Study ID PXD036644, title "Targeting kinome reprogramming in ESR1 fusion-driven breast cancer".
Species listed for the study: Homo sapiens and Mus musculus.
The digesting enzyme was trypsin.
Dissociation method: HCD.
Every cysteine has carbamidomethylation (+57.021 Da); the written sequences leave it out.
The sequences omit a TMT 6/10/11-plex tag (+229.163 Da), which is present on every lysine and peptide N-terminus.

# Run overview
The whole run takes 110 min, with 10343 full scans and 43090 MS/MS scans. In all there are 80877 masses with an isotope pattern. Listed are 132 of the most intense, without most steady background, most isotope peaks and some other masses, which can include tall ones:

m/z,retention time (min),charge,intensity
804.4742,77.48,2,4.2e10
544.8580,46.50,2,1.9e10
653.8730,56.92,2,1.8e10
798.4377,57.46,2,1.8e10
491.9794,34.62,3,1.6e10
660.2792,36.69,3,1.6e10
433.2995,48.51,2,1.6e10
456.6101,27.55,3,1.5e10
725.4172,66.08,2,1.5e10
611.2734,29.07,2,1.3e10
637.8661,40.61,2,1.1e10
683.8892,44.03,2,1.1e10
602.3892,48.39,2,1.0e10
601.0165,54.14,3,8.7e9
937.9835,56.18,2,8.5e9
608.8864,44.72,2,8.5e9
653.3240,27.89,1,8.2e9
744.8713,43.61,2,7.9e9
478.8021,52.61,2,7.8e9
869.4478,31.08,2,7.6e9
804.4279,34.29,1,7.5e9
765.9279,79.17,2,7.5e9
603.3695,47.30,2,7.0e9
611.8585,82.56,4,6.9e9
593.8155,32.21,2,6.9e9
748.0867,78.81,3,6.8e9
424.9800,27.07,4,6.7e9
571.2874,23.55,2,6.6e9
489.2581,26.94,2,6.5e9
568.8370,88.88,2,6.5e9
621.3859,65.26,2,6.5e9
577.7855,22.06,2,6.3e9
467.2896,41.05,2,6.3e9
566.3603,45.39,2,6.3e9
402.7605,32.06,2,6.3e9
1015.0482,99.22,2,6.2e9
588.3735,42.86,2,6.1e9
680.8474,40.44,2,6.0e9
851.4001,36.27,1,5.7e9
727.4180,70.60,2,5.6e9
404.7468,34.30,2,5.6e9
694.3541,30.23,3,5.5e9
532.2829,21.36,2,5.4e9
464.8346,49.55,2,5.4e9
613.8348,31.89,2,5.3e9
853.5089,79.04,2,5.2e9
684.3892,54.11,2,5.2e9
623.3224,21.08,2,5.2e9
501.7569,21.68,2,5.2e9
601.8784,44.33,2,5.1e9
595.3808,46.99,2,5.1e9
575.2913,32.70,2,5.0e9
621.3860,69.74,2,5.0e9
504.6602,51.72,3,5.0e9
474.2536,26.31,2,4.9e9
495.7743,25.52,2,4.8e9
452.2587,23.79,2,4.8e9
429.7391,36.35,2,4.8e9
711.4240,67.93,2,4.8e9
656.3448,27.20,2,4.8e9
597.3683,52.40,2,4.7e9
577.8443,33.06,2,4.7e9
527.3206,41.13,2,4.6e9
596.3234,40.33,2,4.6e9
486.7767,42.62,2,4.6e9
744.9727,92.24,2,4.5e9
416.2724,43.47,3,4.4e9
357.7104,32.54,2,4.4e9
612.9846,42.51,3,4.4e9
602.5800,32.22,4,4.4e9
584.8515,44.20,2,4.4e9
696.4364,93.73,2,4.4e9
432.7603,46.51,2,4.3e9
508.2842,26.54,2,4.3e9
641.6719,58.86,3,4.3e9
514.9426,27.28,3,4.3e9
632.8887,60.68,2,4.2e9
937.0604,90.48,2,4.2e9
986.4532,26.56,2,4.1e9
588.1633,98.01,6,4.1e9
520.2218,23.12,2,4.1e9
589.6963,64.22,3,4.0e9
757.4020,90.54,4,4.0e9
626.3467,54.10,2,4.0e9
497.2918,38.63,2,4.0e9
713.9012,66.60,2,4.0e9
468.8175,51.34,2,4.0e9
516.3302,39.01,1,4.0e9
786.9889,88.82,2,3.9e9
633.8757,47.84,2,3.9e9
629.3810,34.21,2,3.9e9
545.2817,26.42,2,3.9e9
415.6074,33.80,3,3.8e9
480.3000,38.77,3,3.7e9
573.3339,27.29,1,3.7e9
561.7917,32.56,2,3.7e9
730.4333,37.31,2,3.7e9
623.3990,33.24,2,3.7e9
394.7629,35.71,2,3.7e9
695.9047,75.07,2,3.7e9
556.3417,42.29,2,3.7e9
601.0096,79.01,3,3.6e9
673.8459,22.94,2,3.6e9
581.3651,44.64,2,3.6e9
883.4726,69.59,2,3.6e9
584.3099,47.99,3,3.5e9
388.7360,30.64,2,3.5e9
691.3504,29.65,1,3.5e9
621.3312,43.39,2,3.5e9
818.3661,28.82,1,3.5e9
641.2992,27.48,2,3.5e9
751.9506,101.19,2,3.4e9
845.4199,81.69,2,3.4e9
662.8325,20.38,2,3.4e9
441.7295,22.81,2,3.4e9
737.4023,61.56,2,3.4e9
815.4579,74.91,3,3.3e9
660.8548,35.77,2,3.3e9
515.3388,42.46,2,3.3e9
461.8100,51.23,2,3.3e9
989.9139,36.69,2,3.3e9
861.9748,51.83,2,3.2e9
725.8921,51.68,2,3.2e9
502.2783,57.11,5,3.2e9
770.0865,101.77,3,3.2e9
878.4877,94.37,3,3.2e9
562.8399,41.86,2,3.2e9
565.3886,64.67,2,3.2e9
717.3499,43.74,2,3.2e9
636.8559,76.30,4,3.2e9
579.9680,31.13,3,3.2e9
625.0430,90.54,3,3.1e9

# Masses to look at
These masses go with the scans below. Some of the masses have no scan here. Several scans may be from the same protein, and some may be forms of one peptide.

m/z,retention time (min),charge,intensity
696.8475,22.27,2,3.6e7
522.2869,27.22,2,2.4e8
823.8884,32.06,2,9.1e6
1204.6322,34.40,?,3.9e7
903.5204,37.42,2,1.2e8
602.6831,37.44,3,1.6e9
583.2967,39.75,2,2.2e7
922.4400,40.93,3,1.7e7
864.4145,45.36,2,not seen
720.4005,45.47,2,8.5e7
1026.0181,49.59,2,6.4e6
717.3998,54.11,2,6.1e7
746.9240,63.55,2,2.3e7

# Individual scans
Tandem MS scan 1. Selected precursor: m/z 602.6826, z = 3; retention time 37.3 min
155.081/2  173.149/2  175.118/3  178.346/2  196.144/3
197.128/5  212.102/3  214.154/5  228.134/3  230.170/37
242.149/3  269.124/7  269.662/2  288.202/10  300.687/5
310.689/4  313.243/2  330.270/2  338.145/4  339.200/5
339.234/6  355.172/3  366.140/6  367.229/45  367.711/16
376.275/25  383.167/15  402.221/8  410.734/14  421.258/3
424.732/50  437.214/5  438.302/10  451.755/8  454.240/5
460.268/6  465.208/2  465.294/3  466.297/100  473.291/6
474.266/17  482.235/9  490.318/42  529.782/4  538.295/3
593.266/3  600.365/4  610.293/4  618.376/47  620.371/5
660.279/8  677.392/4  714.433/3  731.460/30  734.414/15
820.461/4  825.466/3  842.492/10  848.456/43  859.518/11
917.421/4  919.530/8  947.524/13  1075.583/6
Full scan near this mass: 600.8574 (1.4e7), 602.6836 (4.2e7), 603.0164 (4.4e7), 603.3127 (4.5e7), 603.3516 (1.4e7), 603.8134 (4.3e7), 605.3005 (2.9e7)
Matched peaks: 376.275 -> y1+ | 490.318 -> y2+ | 618.376 -> y3+ | 731.460 -> y4+ | 859.518 -> y5+ | 367.229 -> b1+ | 466.297 -> b2+ | 620.371 -> b4+ | 310.689 -> b4++ | 677.392 -> b5+ | 339.200 -> b5++ | 734.414 -> b6+ | 367.711 -> b6++ | 848.456 -> b7+ | 424.732 -> b7++ | 947.524 -> b8+ | 474.266 -> b8++ | 1075.583 -> b9+ | 538.295 -> b9++ | 473.291 -> y2-NH3+ | 600.365 -> y3-H2O+ | 714.433 -> y4-NH3+ | 842.492 -> y5-NH3+ | 529.782 -> b9-NH3++ | 339.234 -> a1+ | 438.302 -> a2+ | 820.461 -> a7+ | 919.530 -> a8+ | 155.081 -> int. PG | 197.128 -> int. VP | 212.102 -> int. PGG | 214.154 -> int. QI-CO | 228.134 -> int. VQ | 242.149 -> int. QI | 269.124 -> int. PGGG | 383.167 -> int. PGGGN | 482.235 -> int. PGGGNV | 230.170 -> tag ion
Suggested sequence: HVPGGGNVQIQNK
Certainty: high, 99%

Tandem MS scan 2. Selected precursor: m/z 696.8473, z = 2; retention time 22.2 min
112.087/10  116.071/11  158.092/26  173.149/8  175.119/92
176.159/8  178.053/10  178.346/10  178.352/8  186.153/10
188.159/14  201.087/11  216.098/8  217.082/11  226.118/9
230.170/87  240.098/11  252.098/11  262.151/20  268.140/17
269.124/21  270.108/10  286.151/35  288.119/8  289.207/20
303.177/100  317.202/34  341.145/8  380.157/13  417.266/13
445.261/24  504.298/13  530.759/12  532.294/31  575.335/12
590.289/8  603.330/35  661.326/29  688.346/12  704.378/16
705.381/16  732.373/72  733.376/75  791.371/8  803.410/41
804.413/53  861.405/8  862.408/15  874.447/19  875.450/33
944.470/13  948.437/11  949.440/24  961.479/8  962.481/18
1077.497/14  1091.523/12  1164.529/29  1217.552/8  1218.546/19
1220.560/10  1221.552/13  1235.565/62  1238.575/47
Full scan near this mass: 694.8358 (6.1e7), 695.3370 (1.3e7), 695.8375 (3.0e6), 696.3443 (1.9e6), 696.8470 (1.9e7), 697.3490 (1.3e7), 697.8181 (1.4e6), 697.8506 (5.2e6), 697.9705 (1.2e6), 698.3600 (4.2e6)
Matched peaks: 175.119 -> y1+ | 303.177 -> y2+ | 590.289 -> y5+ | 661.326 -> y6+ | 861.405 -> y8+ | 948.437 -> y9+ | 317.202 -> b1+ | 445.261 -> b2+ | 532.294 -> b3+ | 603.330 -> b4+ | 732.373 -> b5+ | 803.410 -> b6+ | 874.447 -> b7+ | 961.479 -> b8+ | 158.092 -> y1-NH3+ | 286.151 -> y2-NH3+ | 289.207 -> a1+ | 417.266 -> a2+ | 504.298 -> a3+ | 575.335 -> a4+ | 704.378 -> a5+ | 201.087 -> int. AE | 216.098 -> int. QS | 217.082 -> int. SE | 270.108 -> int. SAE-H2O | 288.119 -> int. SAE | 112.087 -> imm R-NH3 | 230.170 -> tag ion
Suggested sequence: SQSAEAASEQR
Certainty: high, 99%

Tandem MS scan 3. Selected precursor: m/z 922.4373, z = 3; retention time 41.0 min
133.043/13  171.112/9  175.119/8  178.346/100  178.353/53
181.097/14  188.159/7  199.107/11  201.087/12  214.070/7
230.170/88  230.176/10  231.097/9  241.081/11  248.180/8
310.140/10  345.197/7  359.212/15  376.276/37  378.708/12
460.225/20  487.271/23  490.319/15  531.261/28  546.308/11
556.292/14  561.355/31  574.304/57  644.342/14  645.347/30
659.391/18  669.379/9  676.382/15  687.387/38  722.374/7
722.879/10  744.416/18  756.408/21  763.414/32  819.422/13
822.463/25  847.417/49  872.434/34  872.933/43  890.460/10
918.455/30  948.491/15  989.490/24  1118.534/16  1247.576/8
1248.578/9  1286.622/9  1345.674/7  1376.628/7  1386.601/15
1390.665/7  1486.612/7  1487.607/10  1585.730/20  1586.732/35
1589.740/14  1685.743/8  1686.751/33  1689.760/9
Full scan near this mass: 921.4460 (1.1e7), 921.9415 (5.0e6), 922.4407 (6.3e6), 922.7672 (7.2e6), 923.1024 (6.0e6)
Matched peaks: 376.276 -> y1+ | 490.319 -> y2+ | 561.355 -> y3+ | 676.382 -> y4+ | 763.414 -> y5+ | 948.491 -> y7+ | 1390.665 -> y11+ | 359.212 -> b1+ | 487.271 -> b2+ | 574.304 -> b3+ | 687.387 -> b4+ | 847.417 -> b5+ | 918.455 -> b6+ | 989.490 -> b7+ | 1118.534 -> b8+ | 1247.576 -> b9+ | 556.292 -> b3-H2O+ | 669.379 -> b4-H2O+ | 1685.743 -> b13-NH3+ | 546.308 -> a3+ | 659.391 -> a4+ | 819.422 -> a5+ | 890.460 -> a6+ | 133.043 -> imm C(cam) | 230.170 -> tag ion | 1248.578 -> b9+ isotope
Suggested sequence: EQSICAAEEQPTEDGQSDANK
Certainty: high, 99%

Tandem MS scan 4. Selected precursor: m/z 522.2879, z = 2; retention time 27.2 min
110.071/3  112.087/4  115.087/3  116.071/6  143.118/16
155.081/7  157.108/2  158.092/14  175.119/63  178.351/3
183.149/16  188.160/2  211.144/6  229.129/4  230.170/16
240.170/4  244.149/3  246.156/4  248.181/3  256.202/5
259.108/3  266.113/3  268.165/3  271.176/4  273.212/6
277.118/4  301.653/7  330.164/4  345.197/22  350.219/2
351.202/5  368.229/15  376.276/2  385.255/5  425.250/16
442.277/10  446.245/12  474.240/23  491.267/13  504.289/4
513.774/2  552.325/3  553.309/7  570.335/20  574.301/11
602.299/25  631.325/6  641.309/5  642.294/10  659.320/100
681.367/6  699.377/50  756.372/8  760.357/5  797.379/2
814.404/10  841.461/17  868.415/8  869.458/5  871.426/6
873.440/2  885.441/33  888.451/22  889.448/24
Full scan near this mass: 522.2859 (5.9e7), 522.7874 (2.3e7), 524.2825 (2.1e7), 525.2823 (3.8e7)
Matched peaks: 175.119 -> y1+ | 385.255 -> y3+ | 442.277 -> y4+ | 570.335 -> y5+ | 699.377 -> y6+ | 345.197 -> b1+ | 474.240 -> b2+ | 602.299 -> b3+ | 659.320 -> b4+ | 756.372 -> b5+ | 869.458 -> b6+ | 157.108 -> y1-H2O+ | 158.092 -> y1-NH3+ | 271.176 -> y2-NH3+ | 368.229 -> y3-NH3+ | 425.250 -> y4-NH3+ | 553.309 -> y5-NH3+ | 681.367 -> y6-H2O+ | 641.309 -> b4-H2O+ | 642.294 -> b4-NH3+ | 446.245 -> a2+ | 574.301 -> a3+ | 631.325 -> a4+ | 841.461 -> a6+ | 513.774 -> precursor-NH3++ | 155.081 -> int. GP | 183.149 -> int. PI-CO | 211.144 -> int. PI | 268.165 -> int. GPI | 112.087 -> imm R-NH3 | 230.170 -> tag ion
Suggested sequence: DEQGPIR
Certainty: high, 99%

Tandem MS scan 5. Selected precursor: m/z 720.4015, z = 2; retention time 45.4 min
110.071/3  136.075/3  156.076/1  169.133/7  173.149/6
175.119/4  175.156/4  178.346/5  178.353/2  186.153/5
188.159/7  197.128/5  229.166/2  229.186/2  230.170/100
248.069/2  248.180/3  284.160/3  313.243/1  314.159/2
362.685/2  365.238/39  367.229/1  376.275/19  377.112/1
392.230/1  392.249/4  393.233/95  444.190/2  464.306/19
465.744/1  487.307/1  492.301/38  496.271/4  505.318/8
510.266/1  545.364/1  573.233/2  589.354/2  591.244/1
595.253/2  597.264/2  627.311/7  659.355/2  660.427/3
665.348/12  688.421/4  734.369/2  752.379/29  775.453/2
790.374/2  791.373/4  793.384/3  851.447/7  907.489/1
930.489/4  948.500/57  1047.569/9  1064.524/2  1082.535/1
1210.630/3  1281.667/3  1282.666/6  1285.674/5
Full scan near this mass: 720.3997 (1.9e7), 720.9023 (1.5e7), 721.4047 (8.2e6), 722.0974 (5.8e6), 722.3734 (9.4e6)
Matched peaks: 376.275 -> y1+ | 505.318 -> y2+ | 665.348 -> y3+ | 752.379 -> y4+ | 851.447 -> y5+ | 948.500 -> y6+ | 1047.569 -> y7+ | 393.233 -> b1+ | 492.301 -> b2+ | 589.354 -> b3+ | 688.421 -> b4+ | 775.453 -> b5+ | 1064.524 -> b7+ | 487.307 -> y2-H2O+ | 734.369 -> y4-H2O+ | 930.489 -> y6-H2O+ | 465.744 -> y6-H2O++ | 365.238 -> a1+ | 464.306 -> a2+ | 660.427 -> a4+ | 169.133 -> int. VP-CO | 197.128 -> int. VP | 248.069 -> int. SC | 284.160 -> int. PVS | 377.112 -> int. SCE | 444.190 -> int. PVSC | 573.233 -> int. PVSCE | 136.075 -> imm Y | 230.170 -> tag ion
Suggested sequence: YVPVSCEK
Certainty: high, 99%

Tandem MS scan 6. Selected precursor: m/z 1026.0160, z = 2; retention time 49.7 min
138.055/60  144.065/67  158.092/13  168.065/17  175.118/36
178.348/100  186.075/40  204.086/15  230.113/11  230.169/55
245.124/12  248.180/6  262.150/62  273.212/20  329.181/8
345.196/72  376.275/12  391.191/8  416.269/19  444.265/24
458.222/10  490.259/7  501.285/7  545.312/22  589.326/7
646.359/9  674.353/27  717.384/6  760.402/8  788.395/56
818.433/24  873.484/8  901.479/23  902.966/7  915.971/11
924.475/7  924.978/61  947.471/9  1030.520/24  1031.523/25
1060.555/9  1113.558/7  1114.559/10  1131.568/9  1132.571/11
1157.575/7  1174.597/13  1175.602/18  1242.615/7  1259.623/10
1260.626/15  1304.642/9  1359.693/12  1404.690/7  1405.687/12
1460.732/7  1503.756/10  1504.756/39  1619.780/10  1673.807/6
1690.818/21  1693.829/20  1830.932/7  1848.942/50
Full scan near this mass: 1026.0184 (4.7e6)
Matched peaks: 175.118 -> y1+ | 262.150 -> y2+ | 391.191 -> y3+ | 490.259 -> y4+ | 589.326 -> y5+ | 717.384 -> y6+ | 818.433 -> y7+ | 947.471 -> y8+ | 1060.555 -> y9+ | 1174.597 -> y10+ | 1404.690 -> y12+ | 1503.756 -> y13+ | 345.196 -> b1+ | 444.265 -> b2+ | 545.312 -> b3+ | 674.353 -> b4+ | 788.395 -> b5+ | 901.479 -> b6+ | 1030.520 -> b7+ | 1131.568 -> b8+ | 1259.623 -> b9+ | 158.092 -> y1-NH3+ | 245.124 -> y2-NH3+ | 1157.575 -> y10-NH3+ | 1113.558 -> b8-H2O+ | 416.269 -> a2+ | 646.359 -> a4+ | 760.402 -> a5+ | 873.484 -> a6+ | 138.055 -> HexNAc fragment | 144.065 -> HexNAc fragment | 168.065 -> HexNAc-2H2O | 186.075 -> HexNAc-H2O | 204.086 -> HexNAc | 924.475 -> Y0++ | 230.113 -> int. TQ | 329.181 -> int. TQV | 458.222 -> int. TENL | 230.169 -> tag ion | 1031.523 -> b7+ isotope | 1132.571 -> b8+ isotope | 1175.602 -> y10+ isotope | 1405.687 -> y12+ isotope
Suggested sequence: DVTENLETQVVESR + O-linked sugar of composition HexNAc1 (+203.079 Da) (site open)
Certainty: fairly high, 90%

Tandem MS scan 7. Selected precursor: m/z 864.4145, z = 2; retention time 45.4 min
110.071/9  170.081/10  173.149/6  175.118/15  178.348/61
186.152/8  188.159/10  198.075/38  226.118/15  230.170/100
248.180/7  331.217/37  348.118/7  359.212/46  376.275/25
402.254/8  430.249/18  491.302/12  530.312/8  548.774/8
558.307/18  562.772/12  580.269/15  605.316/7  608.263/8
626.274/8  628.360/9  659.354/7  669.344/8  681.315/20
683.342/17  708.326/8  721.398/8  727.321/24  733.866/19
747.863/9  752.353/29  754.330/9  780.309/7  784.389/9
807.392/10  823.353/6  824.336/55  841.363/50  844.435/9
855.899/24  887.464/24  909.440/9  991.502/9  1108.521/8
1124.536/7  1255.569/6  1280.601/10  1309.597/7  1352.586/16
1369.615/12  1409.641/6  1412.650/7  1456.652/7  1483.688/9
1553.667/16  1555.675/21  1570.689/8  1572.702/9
Matched peaks: 626.274 -> y5+ | 754.330 -> y6+ | 841.363 -> y7+ | 1369.615 -> y12+ | 359.212 -> b1+ | 430.249 -> b2+ | 558.307 -> b3+ | 659.354 -> b4+ | 887.464 -> b6+ | 608.263 -> y5-H2O+ | 823.353 -> y7-H2O+ | 824.336 -> y7-NH3+ | 1352.586 -> y12-NH3+ | 331.217 -> a1+ | 402.254 -> a2+ | 530.312 -> a3+ | 855.899 -> precursor-NH3++ | 230.170 -> tag ion
Suggested sequence: EAQTLDSQIQETN with a sodium ion in place of a proton (+21.982 Da) (unlocalised)
Certainty: fairly high, 90%

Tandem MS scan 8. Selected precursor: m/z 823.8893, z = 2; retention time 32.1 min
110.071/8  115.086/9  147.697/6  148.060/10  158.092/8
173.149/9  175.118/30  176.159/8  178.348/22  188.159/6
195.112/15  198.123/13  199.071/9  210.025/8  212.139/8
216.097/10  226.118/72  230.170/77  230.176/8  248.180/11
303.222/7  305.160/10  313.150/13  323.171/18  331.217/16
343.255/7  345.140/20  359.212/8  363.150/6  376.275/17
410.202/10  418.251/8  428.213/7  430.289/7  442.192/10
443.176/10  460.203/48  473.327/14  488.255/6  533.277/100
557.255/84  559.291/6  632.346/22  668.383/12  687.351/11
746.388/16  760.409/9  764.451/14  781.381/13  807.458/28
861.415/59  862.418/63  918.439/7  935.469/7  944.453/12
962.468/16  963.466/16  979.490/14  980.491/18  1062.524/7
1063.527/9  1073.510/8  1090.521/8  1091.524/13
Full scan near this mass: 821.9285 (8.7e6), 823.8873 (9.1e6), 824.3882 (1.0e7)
Matched peaks: 148.060 -> y1+ | 363.150 -> y3+ | 460.203 -> y4+ | 557.255 -> y5+ | 331.217 -> b1+ | 418.251 -> b2+ | 533.277 -> b3+ | 632.346 -> b4+ | 746.388 -> b5+ | 861.415 -> b6+ | 962.468 -> b7+ | 1090.521 -> b8+ | 345.140 -> y3-H2O+ | 442.192 -> y4-H2O+ | 443.176 -> y4-NH3+ | 944.453 -> b7-H2O+ | 303.222 -> a1+ | 1062.524 -> a8+ | 313.150 -> int. PQS | 323.171 -> int. QPP | 410.202 -> int. PPQS | 230.170 -> tag ion | 862.418 -> b6+ isotope | 963.466 -> b7+ isotope
Suggested sequence: TSDVNDTQPPQSE
Certainty: high, 99%

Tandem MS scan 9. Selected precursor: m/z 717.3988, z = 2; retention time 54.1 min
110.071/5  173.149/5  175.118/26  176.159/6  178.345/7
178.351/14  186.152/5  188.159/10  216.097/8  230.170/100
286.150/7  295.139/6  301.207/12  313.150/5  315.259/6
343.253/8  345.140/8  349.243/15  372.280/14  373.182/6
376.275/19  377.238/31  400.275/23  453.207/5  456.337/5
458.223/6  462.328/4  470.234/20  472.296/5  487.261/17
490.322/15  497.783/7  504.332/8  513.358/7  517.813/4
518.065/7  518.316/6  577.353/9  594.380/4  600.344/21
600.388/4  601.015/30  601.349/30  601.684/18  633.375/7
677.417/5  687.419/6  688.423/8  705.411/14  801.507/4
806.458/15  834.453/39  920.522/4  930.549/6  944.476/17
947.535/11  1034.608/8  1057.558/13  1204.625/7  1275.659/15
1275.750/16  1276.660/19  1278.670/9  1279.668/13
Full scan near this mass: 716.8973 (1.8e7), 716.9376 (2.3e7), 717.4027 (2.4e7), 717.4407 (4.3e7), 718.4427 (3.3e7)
Matched peaks: 175.118 -> y1+ | 487.261 -> y4+ | 600.344 -> y5+ | 944.476 -> y8+ | 1057.558 -> y9+ | 377.238 -> b1+ | 490.322 -> b2+ | 577.353 -> b3+ | 705.411 -> b4+ | 834.453 -> b5+ | 947.535 -> b6+ | 286.150 -> y2-NH3+ | 373.182 -> y3-NH3+ | 470.234 -> y4-NH3+ | 349.243 -> a1+ | 462.328 -> a2+ | 677.417 -> a4+ | 806.458 -> a5+ | 295.139 -> int. PSQ-H2O | 313.150 -> int. PSQ | 345.140 -> int. SQE | 458.223 -> int. ISQE | 230.170 -> tag ion
Suggested sequence: FISQELPSQR
Certainty: high, 99%

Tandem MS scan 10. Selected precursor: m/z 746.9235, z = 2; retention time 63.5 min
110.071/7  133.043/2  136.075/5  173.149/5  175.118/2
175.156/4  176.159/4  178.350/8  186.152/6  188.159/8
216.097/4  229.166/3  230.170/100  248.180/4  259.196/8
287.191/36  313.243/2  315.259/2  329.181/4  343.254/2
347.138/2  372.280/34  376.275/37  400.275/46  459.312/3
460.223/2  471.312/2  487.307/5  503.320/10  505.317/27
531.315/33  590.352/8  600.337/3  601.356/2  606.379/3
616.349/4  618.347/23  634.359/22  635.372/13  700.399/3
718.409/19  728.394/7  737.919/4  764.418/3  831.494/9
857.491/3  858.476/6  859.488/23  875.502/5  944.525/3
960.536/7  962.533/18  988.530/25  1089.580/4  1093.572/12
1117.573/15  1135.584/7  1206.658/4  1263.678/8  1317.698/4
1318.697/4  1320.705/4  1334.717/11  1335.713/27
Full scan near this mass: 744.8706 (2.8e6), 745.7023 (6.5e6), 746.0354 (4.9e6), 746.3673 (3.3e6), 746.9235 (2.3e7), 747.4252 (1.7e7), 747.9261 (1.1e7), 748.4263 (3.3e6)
Matched peaks: 376.275 -> y1+ | 505.317 -> y2+ | 634.359 -> y3+ | 875.502 -> y5+ | 962.533 -> y6+ | 1093.572 -> y7+ | 1206.658 -> y8+ | 287.191 -> b1+ | 400.275 -> b2+ | 531.315 -> b3+ | 618.347 -> b4+ | 859.488 -> b6+ | 988.530 -> b7+ | 1117.573 -> b8+ | 487.307 -> y2-H2O+ | 616.349 -> y3-H2O+ | 857.491 -> y5-H2O+ | 858.476 -> y5-NH3+ | 944.525 -> y6-H2O+ | 600.337 -> b4-H2O+ | 728.394 -> b5-H2O+ | 259.196 -> a1+ | 372.280 -> a2+ | 503.320 -> a3+ | 590.352 -> a4+ | 831.494 -> a6+ | 960.536 -> a7+ | 1089.580 -> a8+ | 737.919 -> precursor-H2O++ | 216.097 -> int. SQ | 329.181 -> int. SQL | 347.138 -> int. MSQ | 460.223 -> int. LMSQ | 230.170 -> tag ion
Suggested sequence: GLMSQLEEK
Certainty: high, 99%

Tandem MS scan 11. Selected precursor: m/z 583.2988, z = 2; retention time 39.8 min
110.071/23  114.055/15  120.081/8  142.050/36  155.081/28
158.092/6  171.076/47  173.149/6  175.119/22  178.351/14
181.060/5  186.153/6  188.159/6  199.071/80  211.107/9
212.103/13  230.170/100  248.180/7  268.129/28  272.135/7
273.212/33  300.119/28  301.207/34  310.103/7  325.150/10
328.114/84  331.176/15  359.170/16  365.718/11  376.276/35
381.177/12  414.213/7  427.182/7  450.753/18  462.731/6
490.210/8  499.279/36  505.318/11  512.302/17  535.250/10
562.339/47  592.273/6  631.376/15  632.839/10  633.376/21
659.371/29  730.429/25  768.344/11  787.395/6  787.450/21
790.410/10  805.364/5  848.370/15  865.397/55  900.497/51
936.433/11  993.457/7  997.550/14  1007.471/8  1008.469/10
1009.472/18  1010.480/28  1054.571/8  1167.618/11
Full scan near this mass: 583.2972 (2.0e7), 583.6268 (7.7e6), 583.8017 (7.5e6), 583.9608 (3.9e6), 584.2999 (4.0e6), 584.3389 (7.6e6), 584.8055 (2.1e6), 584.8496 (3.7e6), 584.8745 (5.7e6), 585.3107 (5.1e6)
Matched peaks: 175.119 -> y1+ | 768.344 -> y7+ | 865.397 -> y8+ | 301.207 -> b1+ | 512.302 -> b4+ | 659.371 -> b5+ | 790.410 -> b6+ | 158.092 -> y1-NH3+ | 272.135 -> y2-NH3+ | 359.170 -> y3-NH3+ | 490.210 -> y4-NH3+ | 848.370 -> y8-NH3+ | 273.212 -> a1+ | 631.376 -> a5+ | 212.103 -> int. PGG | 120.081 -> imm F | 230.170 -> tag ion
Suggested sequence: APGGFMSNR
Certainty: high, 99%

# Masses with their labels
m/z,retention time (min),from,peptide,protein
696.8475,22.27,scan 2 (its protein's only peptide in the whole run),SQSAEAASEQR,Washc2 (rests on one peptide)
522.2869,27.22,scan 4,DEQGPIR,SCYL1
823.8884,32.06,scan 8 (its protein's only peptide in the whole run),TSDVNDTQPPQSE,Myh10 (rests on one peptide)
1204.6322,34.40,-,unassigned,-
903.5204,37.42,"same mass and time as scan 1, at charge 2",HVPGGGNVQIQNK,MAP4
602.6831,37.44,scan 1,HVPGGGNVQIQNK,MAP4
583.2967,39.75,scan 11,APGGFMSNR,SCYL1
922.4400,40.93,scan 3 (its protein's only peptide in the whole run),EQSICAAEEQPTEDGQSDANK,Sec63 (rests on one peptide)
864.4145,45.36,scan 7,"EAQTLDSQIQETN plus a sodium ion in place of a proton (+21.982 Da), site not determined",a variant or close relative of MAP4
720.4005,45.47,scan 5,YVPVSCEK,KIFC1
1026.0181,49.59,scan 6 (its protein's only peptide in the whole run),"DVTENLETQVVESR and O-linked sugar of composition HexNAc1 (+203.079 Da), position not fixed by the fragments",CREB3L4 (rests on one peptide)
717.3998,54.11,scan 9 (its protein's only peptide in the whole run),FISQELPSQR,ABHD17A (rests on one peptide)
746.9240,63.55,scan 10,GLMSQLEEK,KIFC1

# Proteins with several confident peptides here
- Scans 1 and 7: 2 peptides of Microtubule-associated protein 4 (MAP4, P27816, Homo sapiens) or of its close relatives.
- Scans 4 and 11: 2 peptides of N-terminal kinase-like protein (SCYL1, Q96KG9, Homo sapiens). These scans cover residues 263-271 and 439-445 of its 808 residues.
- Scans 5 and 10: 2 peptides of Kinesin-like protein KIFC1 (KIFC1, Q9BW19, Homo sapiens). These scans cover residues 243-251 and 504-511 of its 673 residues.